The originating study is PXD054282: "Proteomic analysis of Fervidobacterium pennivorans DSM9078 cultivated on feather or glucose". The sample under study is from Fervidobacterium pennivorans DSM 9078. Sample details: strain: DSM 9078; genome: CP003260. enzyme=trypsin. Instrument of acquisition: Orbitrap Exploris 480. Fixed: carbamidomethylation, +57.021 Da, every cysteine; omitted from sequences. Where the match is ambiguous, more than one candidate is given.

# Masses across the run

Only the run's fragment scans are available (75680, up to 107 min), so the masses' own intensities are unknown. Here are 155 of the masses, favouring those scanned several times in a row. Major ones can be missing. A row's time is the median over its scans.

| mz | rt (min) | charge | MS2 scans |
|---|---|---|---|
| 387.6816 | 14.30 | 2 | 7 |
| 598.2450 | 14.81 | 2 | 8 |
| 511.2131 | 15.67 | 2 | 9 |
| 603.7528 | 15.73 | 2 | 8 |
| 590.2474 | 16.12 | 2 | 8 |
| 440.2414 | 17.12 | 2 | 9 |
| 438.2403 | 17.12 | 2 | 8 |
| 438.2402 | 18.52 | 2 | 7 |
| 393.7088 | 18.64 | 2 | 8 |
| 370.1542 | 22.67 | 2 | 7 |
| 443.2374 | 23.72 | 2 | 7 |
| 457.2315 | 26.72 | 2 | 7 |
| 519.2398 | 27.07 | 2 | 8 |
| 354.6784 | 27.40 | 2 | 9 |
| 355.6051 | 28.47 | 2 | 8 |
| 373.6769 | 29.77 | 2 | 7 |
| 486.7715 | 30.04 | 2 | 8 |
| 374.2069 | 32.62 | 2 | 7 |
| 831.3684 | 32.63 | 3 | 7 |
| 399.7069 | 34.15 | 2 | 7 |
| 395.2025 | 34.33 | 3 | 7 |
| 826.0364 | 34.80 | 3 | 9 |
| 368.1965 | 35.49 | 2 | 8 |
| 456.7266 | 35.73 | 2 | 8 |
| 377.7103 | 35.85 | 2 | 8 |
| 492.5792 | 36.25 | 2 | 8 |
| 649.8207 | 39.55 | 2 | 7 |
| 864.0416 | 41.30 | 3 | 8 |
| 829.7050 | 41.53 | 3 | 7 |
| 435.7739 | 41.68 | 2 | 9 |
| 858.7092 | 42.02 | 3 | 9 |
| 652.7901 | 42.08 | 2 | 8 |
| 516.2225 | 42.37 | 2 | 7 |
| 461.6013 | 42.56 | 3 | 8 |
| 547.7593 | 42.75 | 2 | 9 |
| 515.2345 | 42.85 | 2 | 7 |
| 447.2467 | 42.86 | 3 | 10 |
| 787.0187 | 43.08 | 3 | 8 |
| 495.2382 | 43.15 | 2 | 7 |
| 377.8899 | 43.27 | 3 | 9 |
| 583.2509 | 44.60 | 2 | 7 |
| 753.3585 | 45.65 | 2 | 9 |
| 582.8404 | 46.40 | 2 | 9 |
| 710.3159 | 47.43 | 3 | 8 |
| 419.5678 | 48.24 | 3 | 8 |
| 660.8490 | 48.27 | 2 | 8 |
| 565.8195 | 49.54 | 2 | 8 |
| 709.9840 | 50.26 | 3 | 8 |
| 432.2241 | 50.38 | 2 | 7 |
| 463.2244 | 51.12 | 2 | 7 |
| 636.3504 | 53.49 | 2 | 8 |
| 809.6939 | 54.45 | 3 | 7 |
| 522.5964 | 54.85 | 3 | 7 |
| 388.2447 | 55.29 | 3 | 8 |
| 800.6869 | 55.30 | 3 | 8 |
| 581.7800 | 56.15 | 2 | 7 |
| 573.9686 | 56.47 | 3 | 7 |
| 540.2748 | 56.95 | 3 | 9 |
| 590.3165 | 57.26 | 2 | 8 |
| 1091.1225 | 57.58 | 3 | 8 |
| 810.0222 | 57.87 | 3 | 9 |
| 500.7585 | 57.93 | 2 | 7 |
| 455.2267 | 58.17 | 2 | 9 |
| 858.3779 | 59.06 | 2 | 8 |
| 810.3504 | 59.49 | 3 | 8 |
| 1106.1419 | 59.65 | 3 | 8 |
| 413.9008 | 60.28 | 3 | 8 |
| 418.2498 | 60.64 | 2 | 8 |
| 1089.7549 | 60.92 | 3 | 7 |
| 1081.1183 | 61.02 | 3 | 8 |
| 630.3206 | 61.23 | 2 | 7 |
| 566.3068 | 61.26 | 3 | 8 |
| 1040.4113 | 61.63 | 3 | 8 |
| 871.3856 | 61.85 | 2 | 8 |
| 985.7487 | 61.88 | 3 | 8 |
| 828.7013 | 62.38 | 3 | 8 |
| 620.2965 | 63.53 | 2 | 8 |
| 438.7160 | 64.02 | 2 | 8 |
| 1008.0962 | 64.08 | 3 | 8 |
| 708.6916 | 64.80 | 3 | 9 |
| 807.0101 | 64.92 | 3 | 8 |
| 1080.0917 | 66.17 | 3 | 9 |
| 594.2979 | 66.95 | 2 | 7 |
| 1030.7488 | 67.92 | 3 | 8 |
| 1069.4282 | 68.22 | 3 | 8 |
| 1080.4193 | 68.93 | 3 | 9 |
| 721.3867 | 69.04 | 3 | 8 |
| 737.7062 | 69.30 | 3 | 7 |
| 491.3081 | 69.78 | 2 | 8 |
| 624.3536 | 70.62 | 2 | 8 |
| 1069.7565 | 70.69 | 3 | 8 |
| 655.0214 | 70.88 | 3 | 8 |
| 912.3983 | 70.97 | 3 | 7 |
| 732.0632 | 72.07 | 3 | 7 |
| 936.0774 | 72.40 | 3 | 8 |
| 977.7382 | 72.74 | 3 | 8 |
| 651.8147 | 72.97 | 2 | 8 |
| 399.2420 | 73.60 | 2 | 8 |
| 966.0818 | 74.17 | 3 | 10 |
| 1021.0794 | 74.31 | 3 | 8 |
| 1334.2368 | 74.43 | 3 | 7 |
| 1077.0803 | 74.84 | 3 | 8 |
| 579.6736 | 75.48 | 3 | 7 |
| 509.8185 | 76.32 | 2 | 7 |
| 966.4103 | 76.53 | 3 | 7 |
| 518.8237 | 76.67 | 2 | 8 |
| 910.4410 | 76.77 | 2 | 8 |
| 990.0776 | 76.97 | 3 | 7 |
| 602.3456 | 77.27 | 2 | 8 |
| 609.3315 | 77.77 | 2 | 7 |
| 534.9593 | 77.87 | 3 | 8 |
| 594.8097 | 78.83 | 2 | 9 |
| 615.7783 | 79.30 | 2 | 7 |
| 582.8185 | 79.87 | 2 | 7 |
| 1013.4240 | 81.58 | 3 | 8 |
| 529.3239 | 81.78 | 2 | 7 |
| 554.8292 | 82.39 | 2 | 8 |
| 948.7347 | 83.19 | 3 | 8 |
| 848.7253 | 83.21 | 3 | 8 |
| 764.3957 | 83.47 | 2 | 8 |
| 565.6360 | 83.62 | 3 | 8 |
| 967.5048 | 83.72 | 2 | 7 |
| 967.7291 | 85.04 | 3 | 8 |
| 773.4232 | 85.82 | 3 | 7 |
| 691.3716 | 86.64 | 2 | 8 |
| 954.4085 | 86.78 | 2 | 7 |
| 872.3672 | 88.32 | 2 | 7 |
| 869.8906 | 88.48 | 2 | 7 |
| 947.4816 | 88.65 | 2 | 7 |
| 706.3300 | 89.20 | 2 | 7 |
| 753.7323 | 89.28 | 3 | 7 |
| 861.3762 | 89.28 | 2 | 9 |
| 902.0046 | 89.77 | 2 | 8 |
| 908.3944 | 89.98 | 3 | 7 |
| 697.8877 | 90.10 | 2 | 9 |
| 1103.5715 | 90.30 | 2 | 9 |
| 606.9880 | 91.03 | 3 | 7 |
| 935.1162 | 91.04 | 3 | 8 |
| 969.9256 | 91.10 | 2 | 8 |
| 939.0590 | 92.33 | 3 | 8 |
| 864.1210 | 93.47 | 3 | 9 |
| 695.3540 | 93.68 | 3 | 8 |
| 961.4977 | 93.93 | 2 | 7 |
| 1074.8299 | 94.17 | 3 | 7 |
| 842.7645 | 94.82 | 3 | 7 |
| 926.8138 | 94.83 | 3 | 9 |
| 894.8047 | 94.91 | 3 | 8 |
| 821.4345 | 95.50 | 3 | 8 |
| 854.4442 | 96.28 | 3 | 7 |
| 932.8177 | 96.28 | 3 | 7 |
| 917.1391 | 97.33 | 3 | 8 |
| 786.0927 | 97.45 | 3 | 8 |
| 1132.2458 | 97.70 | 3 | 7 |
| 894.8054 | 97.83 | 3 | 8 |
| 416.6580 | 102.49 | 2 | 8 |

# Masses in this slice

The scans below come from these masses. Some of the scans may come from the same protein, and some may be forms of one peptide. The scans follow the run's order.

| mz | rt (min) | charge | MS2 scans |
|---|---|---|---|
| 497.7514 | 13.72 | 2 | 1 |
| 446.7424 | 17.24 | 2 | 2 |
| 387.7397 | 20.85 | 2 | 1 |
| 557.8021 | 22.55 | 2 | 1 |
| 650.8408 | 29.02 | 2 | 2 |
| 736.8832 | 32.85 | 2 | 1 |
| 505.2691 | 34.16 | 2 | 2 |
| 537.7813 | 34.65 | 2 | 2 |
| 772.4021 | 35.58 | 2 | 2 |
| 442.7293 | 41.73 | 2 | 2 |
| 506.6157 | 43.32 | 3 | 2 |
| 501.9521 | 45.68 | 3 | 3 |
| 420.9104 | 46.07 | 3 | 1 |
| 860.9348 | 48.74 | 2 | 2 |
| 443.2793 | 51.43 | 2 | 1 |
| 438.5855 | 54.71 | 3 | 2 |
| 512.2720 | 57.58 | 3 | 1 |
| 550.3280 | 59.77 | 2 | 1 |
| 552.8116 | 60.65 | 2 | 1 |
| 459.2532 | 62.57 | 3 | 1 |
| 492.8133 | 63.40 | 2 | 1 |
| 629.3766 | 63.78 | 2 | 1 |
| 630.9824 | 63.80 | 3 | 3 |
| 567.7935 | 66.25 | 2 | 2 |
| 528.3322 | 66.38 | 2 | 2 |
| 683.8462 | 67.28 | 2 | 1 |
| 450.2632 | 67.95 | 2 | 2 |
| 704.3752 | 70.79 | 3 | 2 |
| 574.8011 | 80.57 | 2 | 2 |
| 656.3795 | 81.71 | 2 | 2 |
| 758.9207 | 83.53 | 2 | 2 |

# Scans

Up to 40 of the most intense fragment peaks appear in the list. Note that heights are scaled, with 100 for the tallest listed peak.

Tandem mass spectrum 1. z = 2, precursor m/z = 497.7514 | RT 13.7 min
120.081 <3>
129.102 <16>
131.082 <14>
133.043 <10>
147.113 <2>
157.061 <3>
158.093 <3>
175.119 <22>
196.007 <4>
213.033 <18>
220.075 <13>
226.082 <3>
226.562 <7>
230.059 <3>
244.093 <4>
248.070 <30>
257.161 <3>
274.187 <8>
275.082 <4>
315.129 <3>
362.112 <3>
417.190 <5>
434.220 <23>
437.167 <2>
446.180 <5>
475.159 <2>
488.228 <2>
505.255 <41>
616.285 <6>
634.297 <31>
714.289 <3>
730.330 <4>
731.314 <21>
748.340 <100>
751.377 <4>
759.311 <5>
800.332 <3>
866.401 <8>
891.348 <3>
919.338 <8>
Proposed sequence: KDYNEAVR, fairly confident
Protein: LemA family protein (Ferpe_1970, H9UES5)
Peak labels: 158.093 is y1-NH3, 175.119 is y1, 257.161 is y2-NH3, 274.187 is y2, 751.377 is y6, 866.401 is y7

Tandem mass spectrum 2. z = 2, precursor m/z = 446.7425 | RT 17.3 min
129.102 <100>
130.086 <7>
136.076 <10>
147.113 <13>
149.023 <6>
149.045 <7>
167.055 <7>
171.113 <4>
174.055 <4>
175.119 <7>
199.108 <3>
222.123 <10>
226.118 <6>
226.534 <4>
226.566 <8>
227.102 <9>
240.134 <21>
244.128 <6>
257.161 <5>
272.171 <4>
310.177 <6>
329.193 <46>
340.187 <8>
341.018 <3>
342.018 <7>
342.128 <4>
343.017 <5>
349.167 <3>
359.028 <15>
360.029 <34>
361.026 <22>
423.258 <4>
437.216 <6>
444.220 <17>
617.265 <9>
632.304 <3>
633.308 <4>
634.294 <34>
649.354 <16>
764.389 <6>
Proposed sequence: KDPELYK, confident
Protein: Small ribosomal subunit protein uS15 (rpsO, H9UEM3)
Peak labels: 129.102 is y1-H2O, 130.086 is y1-NH3, 136.076 is imm. Y, 147.113 is y1, 226.118 is b2-H2O, 227.102 is b2-NH3, 244.128 is b2, 310.177 is y2, 423.258 is y3, 649.354 is y5, 764.389 is y6

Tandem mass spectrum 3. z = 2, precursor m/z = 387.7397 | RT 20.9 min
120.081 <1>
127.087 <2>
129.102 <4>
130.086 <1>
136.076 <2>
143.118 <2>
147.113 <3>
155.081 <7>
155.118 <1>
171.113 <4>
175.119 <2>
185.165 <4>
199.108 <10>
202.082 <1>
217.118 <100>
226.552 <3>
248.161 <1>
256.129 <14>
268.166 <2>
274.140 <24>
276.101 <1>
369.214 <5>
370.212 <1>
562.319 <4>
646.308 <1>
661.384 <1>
Proposed sequence: LVSNITK, leaning
Protein: Membrane carboxypeptidase (Penicillin-binding protein) (Ferpe_1140, H9UCJ8), if the peptide is right
Peak labels: 129.102 is y1-H2O, 130.086 is y1-NH3, 147.113 is y1, 185.165 is a2, 248.161 is y2, 562.319 is y5, 661.384 is y6

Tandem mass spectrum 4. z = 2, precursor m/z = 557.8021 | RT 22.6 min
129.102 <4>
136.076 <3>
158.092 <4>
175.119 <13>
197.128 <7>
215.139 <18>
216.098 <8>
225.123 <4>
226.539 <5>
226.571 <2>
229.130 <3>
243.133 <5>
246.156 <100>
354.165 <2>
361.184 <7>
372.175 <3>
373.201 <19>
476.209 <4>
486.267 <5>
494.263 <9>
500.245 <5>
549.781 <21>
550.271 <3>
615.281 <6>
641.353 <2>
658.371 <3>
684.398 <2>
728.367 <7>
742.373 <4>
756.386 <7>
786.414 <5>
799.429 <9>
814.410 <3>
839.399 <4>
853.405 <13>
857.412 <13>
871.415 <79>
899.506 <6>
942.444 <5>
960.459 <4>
Proposed sequence: SQIQNQLQR, leaning
Protein: LemA family protein (Ferpe_1970, H9UES5), if the peptide is right
Peak labels: 158.092 is y1-NH3, 175.119 is y1, 216.098 is b2, 786.414 is y6, 899.506 is y7

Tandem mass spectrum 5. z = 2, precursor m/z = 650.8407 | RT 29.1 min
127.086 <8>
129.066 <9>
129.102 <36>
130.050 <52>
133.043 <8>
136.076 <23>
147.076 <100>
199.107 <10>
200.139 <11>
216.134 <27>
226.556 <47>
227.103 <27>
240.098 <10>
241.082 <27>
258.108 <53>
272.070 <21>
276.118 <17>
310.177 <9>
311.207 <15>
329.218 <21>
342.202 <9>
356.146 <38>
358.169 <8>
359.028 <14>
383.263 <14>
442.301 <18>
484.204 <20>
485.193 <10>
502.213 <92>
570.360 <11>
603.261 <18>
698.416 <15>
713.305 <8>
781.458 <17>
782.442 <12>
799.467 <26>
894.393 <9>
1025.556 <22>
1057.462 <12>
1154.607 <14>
Proposed sequence: SKLIGAQTPEEQ, confident
Protein: LemA family protein (Ferpe_1970, H9UES5)
Peak labels: 129.066 is y1-H2O, 130.050 is y1-NH3, 147.076 is y1, 199.107 is b2-NH3, 216.134 is b2, 227.103 is internal PE, 258.108 is y2-H2O, 276.118 is y2, 311.207 is b3-H2O, 329.218 is b3, 356.146 is internal PEE, 358.169 is internal GAQT, 442.301 is b4, 484.204 is y4-H2O, 502.213 is y4, 570.360 is b6, 603.261 is y5, 698.416 is b7, 713.305 is y6-H2O, 781.458 is b8-H2O, 782.442 is b8-NH3, 799.467 is b8, 1025.556 is b10, 1154.607 is b11

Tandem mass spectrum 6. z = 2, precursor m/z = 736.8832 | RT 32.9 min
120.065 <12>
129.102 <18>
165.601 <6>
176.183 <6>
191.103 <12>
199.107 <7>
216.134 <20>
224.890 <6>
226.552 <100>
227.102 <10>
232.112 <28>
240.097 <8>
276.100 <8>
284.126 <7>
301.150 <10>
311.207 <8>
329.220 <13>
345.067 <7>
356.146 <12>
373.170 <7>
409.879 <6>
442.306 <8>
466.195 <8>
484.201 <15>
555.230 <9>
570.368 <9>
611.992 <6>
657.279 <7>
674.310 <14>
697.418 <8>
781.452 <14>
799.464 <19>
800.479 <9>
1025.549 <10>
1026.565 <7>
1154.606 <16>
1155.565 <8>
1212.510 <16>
Relative to scan 5, this peptide measures about 172.09 Da heavier. Recurring here: scan 5's b2, b3, b4, b6, b8, b10 and b11. Shifted by that mass: that scan's y4 to 674.310 (y6 here).
Proposed sequence: SKLIGAQTPEEQAT, confident
Protein: LemA family protein (Ferpe_1970, H9UES5)
Peak labels: 120.065 is y1, 191.103 is y2, 199.107 is b2-NH3, 216.134 is b2, 301.150 is y3-H2O, 311.207 is b3-H2O, 329.220 is b3, 356.146 is internal PEE, 442.306 is b4, 484.201 is internal PEEQ, 570.368 is b6, 657.279 is y6-NH3, 674.310 is y6, 781.452 is b8-H2O, 799.464 is b8, 1025.549 is b10, 1154.606 is b11

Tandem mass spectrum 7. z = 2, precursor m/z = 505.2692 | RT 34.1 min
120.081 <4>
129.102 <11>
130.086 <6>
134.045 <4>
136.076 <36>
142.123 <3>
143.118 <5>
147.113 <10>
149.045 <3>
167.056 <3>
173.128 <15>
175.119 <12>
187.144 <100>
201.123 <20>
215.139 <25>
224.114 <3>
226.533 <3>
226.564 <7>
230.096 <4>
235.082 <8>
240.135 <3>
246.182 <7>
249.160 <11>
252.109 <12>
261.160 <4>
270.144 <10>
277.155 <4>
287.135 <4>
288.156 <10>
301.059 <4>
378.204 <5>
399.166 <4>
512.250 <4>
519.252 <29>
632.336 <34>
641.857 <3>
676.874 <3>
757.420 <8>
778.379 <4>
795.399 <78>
Proposed sequence: TLYLSQER, confident
Protein: Membrane carboxypeptidase (Penicillin-binding protein) (Ferpe_1140, H9UCJ8)
Peak labels: 136.076 is imm. Y, 173.128 is internal LS-CO, 175.119 is y1, 187.144 is a2, 201.123 is internal LS, 215.139 is b2, 249.160 is internal LY-CO, 277.155 is internal LY, 287.135 is y2-NH3, 378.204 is b3, 519.252 is y4, 632.336 is y5, 778.379 is y6-NH3, 795.399 is y6

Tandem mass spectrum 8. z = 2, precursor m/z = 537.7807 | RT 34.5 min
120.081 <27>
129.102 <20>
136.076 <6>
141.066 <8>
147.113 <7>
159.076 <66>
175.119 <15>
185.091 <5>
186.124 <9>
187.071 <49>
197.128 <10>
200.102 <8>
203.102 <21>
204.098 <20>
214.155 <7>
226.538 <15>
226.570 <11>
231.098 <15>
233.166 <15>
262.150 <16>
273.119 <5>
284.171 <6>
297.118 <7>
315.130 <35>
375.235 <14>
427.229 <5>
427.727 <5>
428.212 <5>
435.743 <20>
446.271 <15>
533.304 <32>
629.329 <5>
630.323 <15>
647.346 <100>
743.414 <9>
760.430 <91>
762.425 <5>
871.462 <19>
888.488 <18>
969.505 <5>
Proposed sequence: DAQLNSALSR, confident
Protein: LemA family protein (Ferpe_1970, H9UES5)
Peak labels: 159.076 is a2, 175.119 is y1, 187.071 is b2, 200.102 is internal AQ, 262.150 is y2, 273.119 is internal NSA, 297.118 is b3-H2O, 315.130 is b3, 375.235 is y3, 427.229 is internal AQLN, 428.212 is b4, 435.743 is y8-H2O++, 446.271 is y4, 533.304 is y5, 629.329 is y6-H2O, 630.323 is y6-NH3, 647.346 is y6, 760.430 is y7, 871.462 is y8-NH3, 888.488 is y8

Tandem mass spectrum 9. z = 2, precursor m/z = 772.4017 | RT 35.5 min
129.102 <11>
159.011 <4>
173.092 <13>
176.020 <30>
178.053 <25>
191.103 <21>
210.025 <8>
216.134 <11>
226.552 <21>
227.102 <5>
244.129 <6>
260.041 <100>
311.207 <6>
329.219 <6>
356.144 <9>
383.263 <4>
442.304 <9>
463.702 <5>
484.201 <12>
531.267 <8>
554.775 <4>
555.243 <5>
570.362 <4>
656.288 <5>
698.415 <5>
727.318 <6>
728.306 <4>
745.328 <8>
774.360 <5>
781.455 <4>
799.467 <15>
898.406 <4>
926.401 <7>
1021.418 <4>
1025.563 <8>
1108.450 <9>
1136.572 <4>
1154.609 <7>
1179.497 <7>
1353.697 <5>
Compared with scan 6, this peptide measures about 71.04 Da heavier. The peaks in common include that scan's b2, b3, b4, b6, b8, b10 and b11. Moved by the same mass: that scan's y1 to 191.103 (y2 here).
Proposed sequence: SKLIGAQTPEEQATA, confident
Protein: LemA family protein (Ferpe_1970, H9UES5)
Peak labels: 173.092 is y2-H2O, 191.103 is y2, 216.134 is b2, 244.129 is y3-H2O, 311.207 is b3-H2O, 329.219 is b3, 356.144 is internal PEE, 442.304 is b4, 484.201 is internal PEEQ, 555.243 is internal PEEQA, 570.362 is b6, 656.288 is internal PEEQAT, 698.415 is b7, 727.318 is y7-H2O, 728.306 is y7-NH3, 745.328 is y7, 781.455 is b8-H2O, 799.467 is b8, 1025.563 is b10, 1154.609 is b11, 1353.697 is b13

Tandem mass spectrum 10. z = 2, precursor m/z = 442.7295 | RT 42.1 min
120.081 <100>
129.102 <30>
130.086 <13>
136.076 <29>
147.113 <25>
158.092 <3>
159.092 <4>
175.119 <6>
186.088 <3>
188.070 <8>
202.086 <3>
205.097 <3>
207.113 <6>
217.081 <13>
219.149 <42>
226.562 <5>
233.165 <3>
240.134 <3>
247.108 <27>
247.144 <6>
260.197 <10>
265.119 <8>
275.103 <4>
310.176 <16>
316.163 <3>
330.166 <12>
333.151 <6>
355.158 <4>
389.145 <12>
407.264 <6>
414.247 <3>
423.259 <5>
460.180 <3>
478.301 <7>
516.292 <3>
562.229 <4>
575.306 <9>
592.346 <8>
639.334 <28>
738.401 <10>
Proposed sequence: EYNAFIK, confident
Protein: LemA family protein (Ferpe_1970, H9UES5)
Peak labels: 120.081 is imm. F, 129.102 is y1-H2O, 130.086 is y1-NH3, 136.076 is imm. Y, 147.113 is y1, 158.092 is internal NA-CO, 186.088 is internal NA, 260.197 is y2, 265.119 is a2, 275.103 is b2-H2O, 389.145 is b3-H2O, 407.264 is y3, 460.180 is b4-H2O, 478.301 is y4, 592.346 is y5

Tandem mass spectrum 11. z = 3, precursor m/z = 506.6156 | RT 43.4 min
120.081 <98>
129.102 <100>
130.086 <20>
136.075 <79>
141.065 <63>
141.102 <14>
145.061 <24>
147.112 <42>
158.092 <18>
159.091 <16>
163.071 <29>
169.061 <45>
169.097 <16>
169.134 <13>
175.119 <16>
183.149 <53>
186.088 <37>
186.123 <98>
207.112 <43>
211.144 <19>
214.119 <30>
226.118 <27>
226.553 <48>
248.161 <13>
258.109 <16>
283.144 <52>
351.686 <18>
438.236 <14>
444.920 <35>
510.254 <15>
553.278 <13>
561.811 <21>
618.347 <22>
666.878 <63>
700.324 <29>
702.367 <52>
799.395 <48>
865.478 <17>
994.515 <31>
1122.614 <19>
Proposed sequence: ANPLKELNKDFTK, confident
Protein: Membrane carboxypeptidase (Penicillin-binding protein) (Ferpe_1140, H9UCJ8)
Peak labels: 120.081 is imm. F, 129.102 is y1-H2O, 130.086 is y1-NH3, 147.112 is y1, 158.092 is a2, 169.061 is b2-NH3, 186.088 is b2, 248.161 is y2, 283.144 is b3, 444.920 is y11+++, 510.254 is y4, 561.811 is y9++, 618.347 is y10++, 666.878 is y11++, 865.478 is y7, 994.515 is y8, 1122.614 is y9

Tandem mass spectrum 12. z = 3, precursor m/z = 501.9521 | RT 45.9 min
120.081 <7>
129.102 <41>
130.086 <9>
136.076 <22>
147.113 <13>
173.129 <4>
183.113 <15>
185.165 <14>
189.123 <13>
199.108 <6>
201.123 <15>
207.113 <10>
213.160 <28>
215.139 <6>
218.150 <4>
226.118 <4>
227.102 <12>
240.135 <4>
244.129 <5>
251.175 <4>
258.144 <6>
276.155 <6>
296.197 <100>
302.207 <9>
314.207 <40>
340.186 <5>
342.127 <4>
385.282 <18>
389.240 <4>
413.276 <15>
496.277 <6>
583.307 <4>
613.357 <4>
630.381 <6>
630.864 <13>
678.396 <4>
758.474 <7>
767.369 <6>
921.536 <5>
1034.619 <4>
Relative to scan 2, the neutral mass is about 611.36 Da heavier. Recurring here: that scan's b2 and y1. Moved by the same mass: that scan's y2 to 921.536 (y7 here), y3 to 1034.619 (y8 here).
Proposed sequence: KDPELYKQLLEK, confident
Protein: Small ribosomal subunit protein uS15 (rpsO, H9UEM3)
Peak labels: 129.102 is y1-H2O, 130.086 is y1-NH3, 136.076 is imm. Y, 147.113 is y1, 226.118 is b2-H2O, 227.102 is b2-NH3, 244.129 is b2, 258.144 is y2-H2O, 276.155 is y2, 340.186 is internal PEL, 342.127 is internal DPE, 389.240 is y3, 496.277 is p-NH3+++, 583.307 is b5, 613.357 is y5-NH3, 630.381 is y5, 630.864 is y10++, 758.474 is y6, 921.536 is y7, 1034.619 is y8

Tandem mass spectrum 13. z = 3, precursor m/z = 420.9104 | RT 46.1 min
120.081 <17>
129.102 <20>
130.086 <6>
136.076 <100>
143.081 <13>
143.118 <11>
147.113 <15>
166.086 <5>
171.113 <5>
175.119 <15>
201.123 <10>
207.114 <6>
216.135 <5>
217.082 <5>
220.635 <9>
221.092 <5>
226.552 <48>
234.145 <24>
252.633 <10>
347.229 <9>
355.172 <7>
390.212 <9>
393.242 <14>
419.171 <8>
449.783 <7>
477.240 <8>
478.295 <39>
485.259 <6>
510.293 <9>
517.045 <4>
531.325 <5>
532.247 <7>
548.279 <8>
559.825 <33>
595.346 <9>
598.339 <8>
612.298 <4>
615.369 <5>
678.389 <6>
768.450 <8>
Proposed sequence: AAYGLGIINGRR, confident
Protein: Membrane carboxypeptidase (Penicillin-binding protein) (Ferpe_1140, H9UCJ8)
Peak labels: 136.076 is imm. Y, 143.081 is b2, 143.118 is internal GL-CO, 171.113 is internal GL, 175.119 is y1, 221.092 is internal YG, 393.242 is y7++, 449.783 is y8++, 478.295 is y9++, 485.259 is y4-NH3, 559.825 is y10++, 595.346 is y11++, 598.339 is y5-NH3, 615.369 is y5, 768.450 is y7-NH3

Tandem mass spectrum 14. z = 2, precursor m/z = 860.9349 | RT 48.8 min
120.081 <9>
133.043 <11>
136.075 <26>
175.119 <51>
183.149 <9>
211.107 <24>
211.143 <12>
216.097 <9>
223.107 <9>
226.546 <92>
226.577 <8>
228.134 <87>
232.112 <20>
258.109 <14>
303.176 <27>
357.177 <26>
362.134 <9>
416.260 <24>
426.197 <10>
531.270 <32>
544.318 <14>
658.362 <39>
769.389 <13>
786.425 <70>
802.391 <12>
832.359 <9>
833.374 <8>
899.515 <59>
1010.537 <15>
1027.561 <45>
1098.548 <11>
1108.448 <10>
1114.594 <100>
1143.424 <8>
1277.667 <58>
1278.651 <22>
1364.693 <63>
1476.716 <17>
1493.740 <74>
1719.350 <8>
Proposed sequence: VQESYSQIQNQLQR, confident
Protein: LemA family protein (Ferpe_1970, H9UES5)
Peak labels: 136.075 is imm. Y, 175.119 is y1, 211.107 is b2-NH3, 216.097 is internal SQ, 228.134 is b2, 258.109 is internal QE, 303.176 is y2, 357.177 is b3, 416.260 is y3, 426.197 is b4-H2O, 544.318 is y4, 658.362 is y5, 769.389 is y6-NH3, 786.425 is y6, 802.391 is y13-H2O++, 899.515 is y7, 1010.537 is y8-NH3, 1027.561 is y8, 1114.594 is y9, 1277.667 is y10, 1364.693 is y11, 1476.716 is y12-NH3, 1493.740 is y12

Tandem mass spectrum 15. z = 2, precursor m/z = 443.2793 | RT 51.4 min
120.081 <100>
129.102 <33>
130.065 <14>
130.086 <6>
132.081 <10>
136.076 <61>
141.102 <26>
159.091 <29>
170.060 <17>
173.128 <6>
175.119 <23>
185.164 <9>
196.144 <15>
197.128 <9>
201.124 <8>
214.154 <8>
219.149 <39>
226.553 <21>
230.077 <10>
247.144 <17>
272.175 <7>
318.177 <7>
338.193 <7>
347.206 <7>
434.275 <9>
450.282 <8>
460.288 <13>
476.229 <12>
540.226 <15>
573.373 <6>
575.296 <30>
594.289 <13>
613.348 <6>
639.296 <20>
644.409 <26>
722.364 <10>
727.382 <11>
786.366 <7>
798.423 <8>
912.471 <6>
Proposed sequence: QIALLTAR, fairly confident
Protein: Small ribosomal subunit protein uS15 (rpsO, H9UEM3)
Peak labels: 175.119 is y1, 214.154 is a2, 347.206 is y3, 434.275 is p-H2O++, 460.288 is y4, 573.373 is y5, 644.409 is y6

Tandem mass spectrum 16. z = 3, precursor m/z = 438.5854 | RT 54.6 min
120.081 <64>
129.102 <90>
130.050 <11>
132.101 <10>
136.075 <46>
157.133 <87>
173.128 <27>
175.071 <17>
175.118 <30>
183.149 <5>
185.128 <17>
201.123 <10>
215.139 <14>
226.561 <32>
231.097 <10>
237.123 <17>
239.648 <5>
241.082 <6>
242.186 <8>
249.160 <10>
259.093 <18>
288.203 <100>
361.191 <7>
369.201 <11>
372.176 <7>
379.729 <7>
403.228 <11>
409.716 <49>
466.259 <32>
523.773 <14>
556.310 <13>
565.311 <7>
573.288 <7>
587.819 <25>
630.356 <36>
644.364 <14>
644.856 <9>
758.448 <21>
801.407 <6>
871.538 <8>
Proposed sequence: ALEELKNIDIR, confident
Protein: Membrane carboxypeptidase (Penicillin-binding protein) (Ferpe_1140, H9UCJ8)
Peak labels: 157.133 is a2, 175.118 is y1, 185.128 is b2, 288.203 is y2, 372.176 is internal LEE, 379.729 is y6++, 403.228 is y3, 556.310 is y9-H2O++, 565.311 is y9++, 630.356 is y5, 758.448 is y6, 871.538 is y7

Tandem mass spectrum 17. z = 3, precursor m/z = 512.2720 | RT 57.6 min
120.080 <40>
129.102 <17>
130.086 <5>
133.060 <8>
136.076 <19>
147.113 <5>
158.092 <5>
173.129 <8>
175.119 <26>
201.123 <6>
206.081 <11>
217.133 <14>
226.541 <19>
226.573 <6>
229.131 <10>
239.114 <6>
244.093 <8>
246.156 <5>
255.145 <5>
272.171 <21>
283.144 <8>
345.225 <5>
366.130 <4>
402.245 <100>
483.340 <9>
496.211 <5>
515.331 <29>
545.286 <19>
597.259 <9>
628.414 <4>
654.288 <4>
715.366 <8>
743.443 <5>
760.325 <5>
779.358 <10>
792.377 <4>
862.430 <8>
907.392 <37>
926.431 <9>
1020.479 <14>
Proposed sequence: FYTHSGVDLIGVAR, confident
Protein: Membrane carboxypeptidase (Penicillin-binding protein) (Ferpe_1140, H9UCJ8)
Peak labels: 120.080 is imm. F, 136.076 is imm. Y, 158.092 is y1-NH3, 175.119 is y1, 229.131 is y2-NH3, 239.114 is internal TH, 246.156 is y2, 283.144 is a2, 345.225 is y3, 402.245 is y4, 515.331 is y5, 628.414 is y6, 743.443 is y7, 907.392 is b8, 1020.479 is b9

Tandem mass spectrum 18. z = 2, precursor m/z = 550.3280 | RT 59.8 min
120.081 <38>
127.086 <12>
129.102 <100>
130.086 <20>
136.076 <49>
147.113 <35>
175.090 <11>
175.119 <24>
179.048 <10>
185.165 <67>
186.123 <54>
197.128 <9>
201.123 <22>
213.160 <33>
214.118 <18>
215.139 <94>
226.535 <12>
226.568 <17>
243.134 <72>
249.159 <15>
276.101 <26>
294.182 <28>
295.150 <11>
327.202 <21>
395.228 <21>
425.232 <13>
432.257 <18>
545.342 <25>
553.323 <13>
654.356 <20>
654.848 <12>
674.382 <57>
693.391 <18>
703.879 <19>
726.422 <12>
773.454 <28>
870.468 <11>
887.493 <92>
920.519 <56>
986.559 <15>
Proposed sequence: IVNVEIGSLR, confident
Protein: Glutamine-dependent NAD(+) synthetase (nadE, H9UBC2)
Peak labels: 175.119 is y1, 185.165 is a2, 213.160 is b2, 327.202 is b3, 432.257 is y4, 545.342 is y5, 674.382 is y6, 773.454 is y7, 870.468 is y8-NH3, 887.493 is y8, 986.559 is y9

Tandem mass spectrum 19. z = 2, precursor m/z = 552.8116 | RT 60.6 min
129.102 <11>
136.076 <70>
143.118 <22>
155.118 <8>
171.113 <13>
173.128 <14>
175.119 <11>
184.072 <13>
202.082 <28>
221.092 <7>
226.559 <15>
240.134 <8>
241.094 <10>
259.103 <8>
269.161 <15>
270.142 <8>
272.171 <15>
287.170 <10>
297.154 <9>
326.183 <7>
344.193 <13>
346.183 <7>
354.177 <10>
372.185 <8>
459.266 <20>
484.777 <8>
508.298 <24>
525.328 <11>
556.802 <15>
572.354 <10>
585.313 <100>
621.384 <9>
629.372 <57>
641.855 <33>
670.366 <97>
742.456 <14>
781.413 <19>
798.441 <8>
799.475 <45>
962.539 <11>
Proposed sequence: AAYGLGIINGR, confident
Protein: Membrane carboxypeptidase (Penicillin-binding protein) (Ferpe_1140, H9UCJ8)
Peak labels: 136.076 is imm. Y, 175.119 is y1, 346.183 is y3, 459.266 is y4, 572.354 is y5, 629.372 is y6, 742.456 is y7, 799.475 is y8, 962.539 is y9

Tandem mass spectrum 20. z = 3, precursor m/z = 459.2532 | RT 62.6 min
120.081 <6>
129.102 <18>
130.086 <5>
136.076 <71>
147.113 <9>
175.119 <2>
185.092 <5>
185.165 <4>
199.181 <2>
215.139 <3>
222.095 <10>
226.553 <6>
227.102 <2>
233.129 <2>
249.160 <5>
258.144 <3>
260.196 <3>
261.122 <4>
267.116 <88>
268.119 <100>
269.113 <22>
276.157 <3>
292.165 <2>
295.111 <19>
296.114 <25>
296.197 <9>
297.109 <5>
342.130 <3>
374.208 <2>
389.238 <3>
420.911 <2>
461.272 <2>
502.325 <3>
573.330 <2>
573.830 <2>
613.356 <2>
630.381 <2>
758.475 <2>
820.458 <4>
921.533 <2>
Compared with scan 12, this peptide measures about 128.10 Da lighter. Shared peaks include scan 12's y1, y2, y3, y5, y6 and y7.
Proposed sequence: DPELYKQLLEK, confident
Protein: Small ribosomal subunit protein uS15 (rpsO, H9UEM3)
Peak labels: 129.102 is y1-H2O, 130.086 is y1-NH3, 136.076 is imm. Y, 147.113 is y1, 185.092 is a2, 258.144 is y2-H2O, 276.157 is y2, 342.130 is b3, 389.238 is y3, 420.911 is y10+++, 461.272 is y7++, 502.325 is y4, 573.330 is y9-H2O++, 573.830 is y9-NH3++, 613.356 is y5-NH3, 630.381 is y5, 758.475 is y6, 921.533 is y7

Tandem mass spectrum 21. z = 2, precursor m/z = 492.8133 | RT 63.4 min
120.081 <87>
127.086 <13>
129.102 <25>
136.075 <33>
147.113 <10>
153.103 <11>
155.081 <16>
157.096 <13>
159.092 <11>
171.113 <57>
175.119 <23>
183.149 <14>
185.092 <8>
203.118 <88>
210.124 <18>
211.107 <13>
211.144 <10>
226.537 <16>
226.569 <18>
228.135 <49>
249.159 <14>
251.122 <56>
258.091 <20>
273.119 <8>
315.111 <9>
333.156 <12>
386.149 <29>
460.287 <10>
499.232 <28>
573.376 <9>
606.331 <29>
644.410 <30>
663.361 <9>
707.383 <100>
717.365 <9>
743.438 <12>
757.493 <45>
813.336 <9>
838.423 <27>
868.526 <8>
Relative to scan 15, this peptide measures about 99.07 Da heavier. The peaks in common include that scan's y1, y4, y5 and y6.
Proposed sequence: VQIALLTAR, confident
Protein: Small ribosomal subunit protein uS15 (rpsO, H9UEM3)
Peak labels: 175.119 is y1, 210.124 is b2-H2O, 211.107 is b2-NH3, 228.135 is b2, 460.287 is y4, 573.376 is y5, 644.410 is y6, 757.493 is y7, 868.526 is y8-NH3

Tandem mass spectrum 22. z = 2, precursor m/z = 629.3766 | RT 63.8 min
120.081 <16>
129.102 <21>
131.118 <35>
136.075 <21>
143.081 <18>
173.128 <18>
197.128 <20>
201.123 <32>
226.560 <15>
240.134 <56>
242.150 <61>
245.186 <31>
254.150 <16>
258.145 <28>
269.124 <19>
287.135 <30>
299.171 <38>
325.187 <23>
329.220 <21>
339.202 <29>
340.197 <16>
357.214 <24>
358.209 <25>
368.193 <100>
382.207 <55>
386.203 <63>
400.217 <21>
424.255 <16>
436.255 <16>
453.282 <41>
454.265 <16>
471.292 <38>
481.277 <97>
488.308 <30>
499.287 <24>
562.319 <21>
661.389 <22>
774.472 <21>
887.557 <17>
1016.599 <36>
Proposed sequence: LQELLVSNITK, fairly confident
Protein: Membrane carboxypeptidase (Penicillin-binding protein) (Ferpe_1140, H9UCJ8)
Peak labels: 129.102 is y1-H2O, 242.150 is b2, 562.319 is y5, 661.389 is y6, 774.472 is y7, 887.557 is y8, 1016.599 is y9

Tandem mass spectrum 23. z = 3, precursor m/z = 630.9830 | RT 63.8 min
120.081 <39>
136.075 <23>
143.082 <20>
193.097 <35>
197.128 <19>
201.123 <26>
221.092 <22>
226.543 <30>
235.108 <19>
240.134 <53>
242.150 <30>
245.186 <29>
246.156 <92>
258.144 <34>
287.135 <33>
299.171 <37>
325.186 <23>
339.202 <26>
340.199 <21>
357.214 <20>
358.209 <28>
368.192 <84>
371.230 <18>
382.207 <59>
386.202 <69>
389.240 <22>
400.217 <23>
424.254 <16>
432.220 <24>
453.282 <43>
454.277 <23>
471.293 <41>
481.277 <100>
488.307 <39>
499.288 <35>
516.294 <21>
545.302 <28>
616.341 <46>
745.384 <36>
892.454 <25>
Proposed sequence: GYAAHEKEIFEAIADAR, fairly confident
Protein: LemA family protein (Ferpe_1970, H9UES5)
Peak labels: 120.081 is imm. F, 136.075 is imm. Y, 193.097 is a2, 221.092 is b2, 246.156 is y2, 371.230 is internal KEI, 432.220 is y4, 545.302 is y5, 616.341 is y6, 745.384 is y7, 892.454 is y8

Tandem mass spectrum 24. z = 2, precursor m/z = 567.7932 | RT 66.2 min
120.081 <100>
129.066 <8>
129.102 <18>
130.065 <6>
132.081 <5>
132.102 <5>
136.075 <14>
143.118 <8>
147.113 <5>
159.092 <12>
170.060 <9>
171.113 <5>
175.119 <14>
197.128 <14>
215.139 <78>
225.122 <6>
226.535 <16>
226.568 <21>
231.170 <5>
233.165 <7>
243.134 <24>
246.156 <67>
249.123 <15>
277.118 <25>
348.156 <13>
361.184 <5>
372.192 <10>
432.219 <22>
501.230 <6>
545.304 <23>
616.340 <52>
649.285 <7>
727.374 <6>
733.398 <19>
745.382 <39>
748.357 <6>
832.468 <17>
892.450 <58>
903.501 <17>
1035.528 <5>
Relative to scan 23, the neutral mass is about 756.36 Da lighter. Shared peaks include scan 23's y2, y4, y5, y6, y7 and y8.
Proposed sequence: EIFEAIADAR, confident
Protein: LemA family protein (Ferpe_1970, H9UES5)
Peak labels: 120.081 is imm. F, 175.119 is y1, 215.139 is a2, 225.122 is b2-H2O, 243.134 is b2, 246.156 is y2, 249.123 is internal FE-CO, 277.118 is internal FE, 348.156 is internal FEA, 361.184 is y3, 372.192 is b3-H2O, 432.219 is y4, 501.230 is b4-H2O, 545.304 is y5, 616.340 is y6, 727.374 is y7-H2O, 745.382 is y7, 892.450 is y8

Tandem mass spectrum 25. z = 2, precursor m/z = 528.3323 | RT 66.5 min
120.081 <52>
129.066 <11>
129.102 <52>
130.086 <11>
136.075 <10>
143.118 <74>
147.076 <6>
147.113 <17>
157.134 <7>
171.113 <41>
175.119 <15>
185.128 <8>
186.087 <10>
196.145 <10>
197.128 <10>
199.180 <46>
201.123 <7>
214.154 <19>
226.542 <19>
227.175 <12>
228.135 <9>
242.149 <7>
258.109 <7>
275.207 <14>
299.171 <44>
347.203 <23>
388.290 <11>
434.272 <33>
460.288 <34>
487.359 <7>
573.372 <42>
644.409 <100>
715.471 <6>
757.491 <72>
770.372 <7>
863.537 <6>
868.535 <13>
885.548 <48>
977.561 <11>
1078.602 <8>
Compared with scan 21, this peptide measures about 71.04 Da heavier. Recurring here: scan 21's y1, y4, y5, y6 and y7. Moved by the same mass: that scan's b2 to 299.171 (b3 here).
Proposed sequence: AVQIALLTAR, confident
Protein: Small ribosomal subunit protein uS15 (rpsO, H9UEM3)
Peak labels: 143.118 is a2, 157.134 is internal IA-CO, 171.113 is b2, 175.119 is y1, 185.128 is internal IA, 199.180 is internal LL-CO, 214.154 is internal QI-CO, 227.175 is internal LL, 228.135 is internal VQ, 242.149 is internal QI, 299.171 is b3, 347.203 is y3, 434.272 is y8-H2O++, 460.288 is y4, 573.372 is y5, 644.409 is y6, 757.491 is y7, 863.537 is b9-H2O, 885.548 is y8

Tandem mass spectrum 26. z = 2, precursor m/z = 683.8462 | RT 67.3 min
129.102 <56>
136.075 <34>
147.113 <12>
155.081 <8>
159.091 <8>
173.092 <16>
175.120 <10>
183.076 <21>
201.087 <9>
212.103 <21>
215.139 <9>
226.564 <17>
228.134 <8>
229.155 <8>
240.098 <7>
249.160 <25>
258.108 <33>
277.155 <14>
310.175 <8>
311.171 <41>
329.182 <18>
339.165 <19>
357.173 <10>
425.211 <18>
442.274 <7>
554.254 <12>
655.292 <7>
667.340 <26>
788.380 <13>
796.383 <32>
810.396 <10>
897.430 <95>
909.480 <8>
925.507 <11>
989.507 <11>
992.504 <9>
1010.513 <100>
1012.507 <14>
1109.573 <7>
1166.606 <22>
Proposed sequence: EAGVLTELEYSR, confident
Protein: Membrane carboxypeptidase (Penicillin-binding protein) (Ferpe_1140, H9UCJ8)
Peak labels: 136.075 is imm. Y, 173.092 is a2, 175.120 is y1, 183.076 is b2-H2O, 201.087 is b2, 215.139 is internal LT, 228.134 is internal AGV, 240.098 is b3-H2O, 258.108 is b3, 329.182 is a4, 339.165 is b4-H2O, 357.173 is b4, 425.211 is y3, 554.254 is y4, 667.340 is y5, 796.383 is y6, 897.430 is y7, 992.504 is y8-H2O, 1010.513 is y8, 1109.573 is y9, 1166.606 is y10

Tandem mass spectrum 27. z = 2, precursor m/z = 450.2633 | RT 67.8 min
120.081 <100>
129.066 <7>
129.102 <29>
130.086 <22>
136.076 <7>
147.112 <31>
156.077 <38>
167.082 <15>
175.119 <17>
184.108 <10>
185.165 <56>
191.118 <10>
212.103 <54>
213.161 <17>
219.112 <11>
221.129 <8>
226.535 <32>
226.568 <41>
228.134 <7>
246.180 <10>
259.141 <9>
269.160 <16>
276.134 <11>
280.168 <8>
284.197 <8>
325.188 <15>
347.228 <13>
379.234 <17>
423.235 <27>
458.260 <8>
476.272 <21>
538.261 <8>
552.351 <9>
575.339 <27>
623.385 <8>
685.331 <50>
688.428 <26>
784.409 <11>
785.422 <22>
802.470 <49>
Proposed sequence: PNLVETVK, confident
Protein: LemA family protein (Ferpe_1970, H9UES5)
Peak labels: 129.102 is y1-H2O, 130.086 is y1-NH3, 147.112 is y1, 184.108 is a2, 212.103 is b2, 246.180 is y2, 325.188 is b3, 347.228 is y3, 458.260 is y4-H2O, 476.272 is y4, 575.339 is y5, 688.428 is y6, 802.470 is y7

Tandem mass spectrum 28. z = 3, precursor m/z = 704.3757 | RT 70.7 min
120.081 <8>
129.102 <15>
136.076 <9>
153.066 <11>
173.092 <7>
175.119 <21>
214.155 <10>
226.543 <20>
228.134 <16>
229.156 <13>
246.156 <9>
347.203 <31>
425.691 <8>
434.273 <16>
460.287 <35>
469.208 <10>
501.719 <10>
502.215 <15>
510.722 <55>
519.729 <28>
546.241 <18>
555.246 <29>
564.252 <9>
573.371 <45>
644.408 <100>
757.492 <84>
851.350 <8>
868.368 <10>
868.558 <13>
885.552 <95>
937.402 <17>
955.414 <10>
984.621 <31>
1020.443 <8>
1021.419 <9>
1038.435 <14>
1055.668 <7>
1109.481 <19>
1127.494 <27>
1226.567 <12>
Compared with scan 25, this peptide measures about 1055.46 Da heavier. Recurring here: scan 25's y1, y3, y4, y5, y6, y7 and y8. Shifted by that mass: that scan's b2 to 1226.567 (b12 here).
Proposed sequence: QIHDTDTGSTAVQIALLTAR, confident
Protein: Small ribosomal subunit protein uS15 (rpsO, H9UEM3)
Peak labels: 173.092 is internal TA, 175.119 is y1, 214.155 is a2, 228.134 is internal VQ, 246.156 is y2, 347.203 is y3, 425.691 is b8-H2O++, 434.273 is y8-H2O++, 460.287 is y4, 469.208 is b9-H2O++, 519.729 is b10-H2O++, 555.246 is b11-H2O++, 564.252 is b11++, 573.371 is y5, 644.408 is y6, 757.492 is y7, 851.350 is b8-NH3, 885.552 is y8, 937.402 is b9-H2O, 955.414 is b9, 984.621 is y9, 1109.481 is b11-H2O, 1127.494 is b11, 1226.567 is b12

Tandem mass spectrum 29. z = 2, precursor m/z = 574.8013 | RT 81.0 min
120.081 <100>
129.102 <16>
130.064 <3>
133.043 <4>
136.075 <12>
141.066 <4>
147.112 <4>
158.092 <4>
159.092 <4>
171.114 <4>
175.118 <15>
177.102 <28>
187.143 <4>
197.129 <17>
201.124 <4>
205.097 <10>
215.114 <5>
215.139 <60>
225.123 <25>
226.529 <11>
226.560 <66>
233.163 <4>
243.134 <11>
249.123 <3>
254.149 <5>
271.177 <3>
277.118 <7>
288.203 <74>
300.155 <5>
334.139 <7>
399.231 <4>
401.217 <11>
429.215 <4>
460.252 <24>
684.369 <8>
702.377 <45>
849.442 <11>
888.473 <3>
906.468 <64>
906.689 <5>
Proposed sequence: ELGFELGDLR, tentative; alternatively ELGFEIGDLR, tentative
Protein: Membrane carboxypeptidase (Penicillin-binding protein) (Ferpe_1140, H9UCJ8)
Peak labels under the best match: 120.081 is imm. F, 158.092 is y1-NH3, 171.114 is internal LG, 175.118 is y1, 177.102 is internal GF-CO, 205.097 is internal GF, 215.139 is a2, 225.123 is b2-H2O, 243.134 is b2, 249.123 is internal FE-CO, 271.177 is y2-NH3, 277.118 is internal FE, 288.203 is y2, 300.155 is b3, 334.139 is internal GFE, 429.215 is b4-H2O, 460.252 is y4, 684.369 is y6-H2O, 702.377 is y6, 849.442 is y7, 906.468 is y8

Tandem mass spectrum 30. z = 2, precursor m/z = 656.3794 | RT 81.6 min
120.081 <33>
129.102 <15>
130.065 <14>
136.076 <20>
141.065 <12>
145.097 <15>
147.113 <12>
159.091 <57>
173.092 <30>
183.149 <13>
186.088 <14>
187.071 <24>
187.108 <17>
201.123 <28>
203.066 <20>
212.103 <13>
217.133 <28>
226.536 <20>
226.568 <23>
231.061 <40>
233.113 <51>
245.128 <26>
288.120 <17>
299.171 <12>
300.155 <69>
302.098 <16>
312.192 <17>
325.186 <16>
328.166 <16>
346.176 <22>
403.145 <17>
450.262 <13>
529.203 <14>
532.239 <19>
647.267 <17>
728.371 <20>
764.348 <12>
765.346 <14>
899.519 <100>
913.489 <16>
Proposed sequence: ADLIPNLVETVK, fairly confident
Protein: LemA family protein (Ferpe_1970, H9UES5)
Peak labels: 129.102 is y1-H2O, 147.113 is y1, 187.071 is b2, 300.155 is b3, 325.186 is internal IPN, 450.262 is y8++, 899.519 is y8

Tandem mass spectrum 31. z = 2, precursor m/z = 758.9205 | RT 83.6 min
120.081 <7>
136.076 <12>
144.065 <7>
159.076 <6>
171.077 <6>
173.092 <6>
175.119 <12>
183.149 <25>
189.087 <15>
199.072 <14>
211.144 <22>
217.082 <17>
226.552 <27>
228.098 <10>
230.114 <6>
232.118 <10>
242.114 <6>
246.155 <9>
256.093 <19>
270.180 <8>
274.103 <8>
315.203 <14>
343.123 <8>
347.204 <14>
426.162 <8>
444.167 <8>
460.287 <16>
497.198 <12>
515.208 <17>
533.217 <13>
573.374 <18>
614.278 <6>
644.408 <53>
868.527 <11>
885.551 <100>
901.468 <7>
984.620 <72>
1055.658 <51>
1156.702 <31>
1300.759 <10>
Against scan 25, the neutral mass is about 461.18 Da heavier. Shared peaks include that scan's y1, y3, y4, y5, y6 and y8.
Proposed sequence: DTGSTAVQIALLTAR, confident
Protein: Small ribosomal subunit protein uS15 (rpsO, H9UEM3)
Peak labels: 159.076 is internal TG, 173.092 is internal TA, 175.119 is y1, 189.087 is a2, 199.072 is b2-H2O, 217.082 is b2, 246.155 is y2, 256.093 is b3-H2O, 274.103 is b3, 343.123 is b4-H2O, 347.204 is y3, 444.167 is b5-H2O, 460.287 is y4, 515.208 is b6-H2O, 533.217 is b6, 573.374 is y5, 614.278 is b7-H2O, 644.408 is y6, 868.527 is y8-NH3, 885.551 is y8, 984.620 is y9, 1055.658 is y10, 1156.702 is y11, 1300.759 is y13

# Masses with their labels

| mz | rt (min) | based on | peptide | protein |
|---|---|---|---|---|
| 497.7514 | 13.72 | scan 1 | KDYNEAVR | LemA family protein (H9UES5) |
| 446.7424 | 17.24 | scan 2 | KDPELYK | rpsO |
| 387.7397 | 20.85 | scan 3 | LVSNITK (uncertain) | Membrane carboxypeptidase (Penicillin-binding protein) (H9UCJ8), if the peptide is right |
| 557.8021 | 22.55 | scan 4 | SQIQNQLQR (uncertain) | LemA family protein (H9UES5), if the peptide is right |
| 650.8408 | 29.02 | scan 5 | SKLIGAQTPEEQ | LemA family protein (H9UES5) |
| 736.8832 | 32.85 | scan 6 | SKLIGAQTPEEQAT | LemA family protein (H9UES5) |
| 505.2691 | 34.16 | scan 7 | TLYLSQER | Membrane carboxypeptidase (Penicillin-binding protein) (H9UCJ8) |
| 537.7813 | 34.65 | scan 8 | DAQLNSALSR | LemA family protein (H9UES5) |
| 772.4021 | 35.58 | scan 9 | SKLIGAQTPEEQATA | LemA family protein (H9UES5) |
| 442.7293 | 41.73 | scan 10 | EYNAFIK | LemA family protein (H9UES5) |
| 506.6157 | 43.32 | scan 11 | ANPLKELNKDFTK | Membrane carboxypeptidase (Penicillin-binding protein) (H9UCJ8) |
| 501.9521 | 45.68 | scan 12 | KDPELYKQLLEK | rpsO |
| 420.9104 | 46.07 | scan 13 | AAYGLGIINGRR | Membrane carboxypeptidase (Penicillin-binding protein) (H9UCJ8) |
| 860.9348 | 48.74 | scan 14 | VQESYSQIQNQLQR | LemA family protein (H9UES5) |
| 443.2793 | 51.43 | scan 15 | QIALLTAR | rpsO |
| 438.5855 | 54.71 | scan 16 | ALEELKNIDIR | Membrane carboxypeptidase (Penicillin-binding protein) (H9UCJ8) |
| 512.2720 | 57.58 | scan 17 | FYTHSGVDLIGVAR | Membrane carboxypeptidase (Penicillin-binding protein) (H9UCJ8) |
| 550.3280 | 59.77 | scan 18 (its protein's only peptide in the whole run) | IVNVEIGSLR | nadE (rests on one peptide) |
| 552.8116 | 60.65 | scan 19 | AAYGLGIINGR | Membrane carboxypeptidase (Penicillin-binding protein) (H9UCJ8) |
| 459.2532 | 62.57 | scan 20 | DPELYKQLLEK | rpsO |
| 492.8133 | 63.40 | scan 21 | VQIALLTAR | rpsO |
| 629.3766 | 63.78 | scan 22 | LQELLVSNITK | Membrane carboxypeptidase (Penicillin-binding protein) (H9UCJ8) |
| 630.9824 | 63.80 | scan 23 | GYAAHEKEIFEAIADAR | LemA family protein (H9UES5) |
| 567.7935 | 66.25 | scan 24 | EIFEAIADAR | LemA family protein (H9UES5) |
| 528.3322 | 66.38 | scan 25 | AVQIALLTAR | rpsO |
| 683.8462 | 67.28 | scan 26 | EAGVLTELEYSR | Membrane carboxypeptidase (Penicillin-binding protein) (H9UCJ8) |
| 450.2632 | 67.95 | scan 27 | PNLVETVK | LemA family protein (H9UES5) |
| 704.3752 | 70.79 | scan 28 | QIHDTDTGSTAVQIALLTAR | rpsO |
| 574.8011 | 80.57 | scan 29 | ELGFELGDLR (I or L uncertain) | Membrane carboxypeptidase (Penicillin-binding protein) (H9UCJ8) |
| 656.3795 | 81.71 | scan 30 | ADLIPNLVETVK | LemA family protein (H9UES5) |
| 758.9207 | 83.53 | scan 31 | DTGSTAVQIALLTAR | rpsO |

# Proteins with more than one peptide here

- Scans 1, 5, 6, 8, 9, 10, 14, 23, 24, 27 and 30: 11 peptides of LemA family protein (Ferpe_1970, H9UES5). These scans cover residues 38-51, 53-106 and 142-156 of its 189 residues. Scan 4 may belong here too.
- Scans 2, 12, 15, 20, 21, 25, 28 and 31: 8 peptides of Small ribosomal subunit protein uS15 (rpsO, H9UEM3). These scans cover residues 11-30 and 68-79 of its 84 residues.
- Scans 7, 11, 13, 16, 17, 19, 22, 26 and 29: 9 peptides of Membrane carboxypeptidase (Penicillin-binding protein) (Ferpe_1140, H9UCJ8). These scans cover residues 81-94, 118-125, 199-211, 219-241, 264-273, 286-296 and 313-324 of its 684 residues. Scan 3 may belong here too.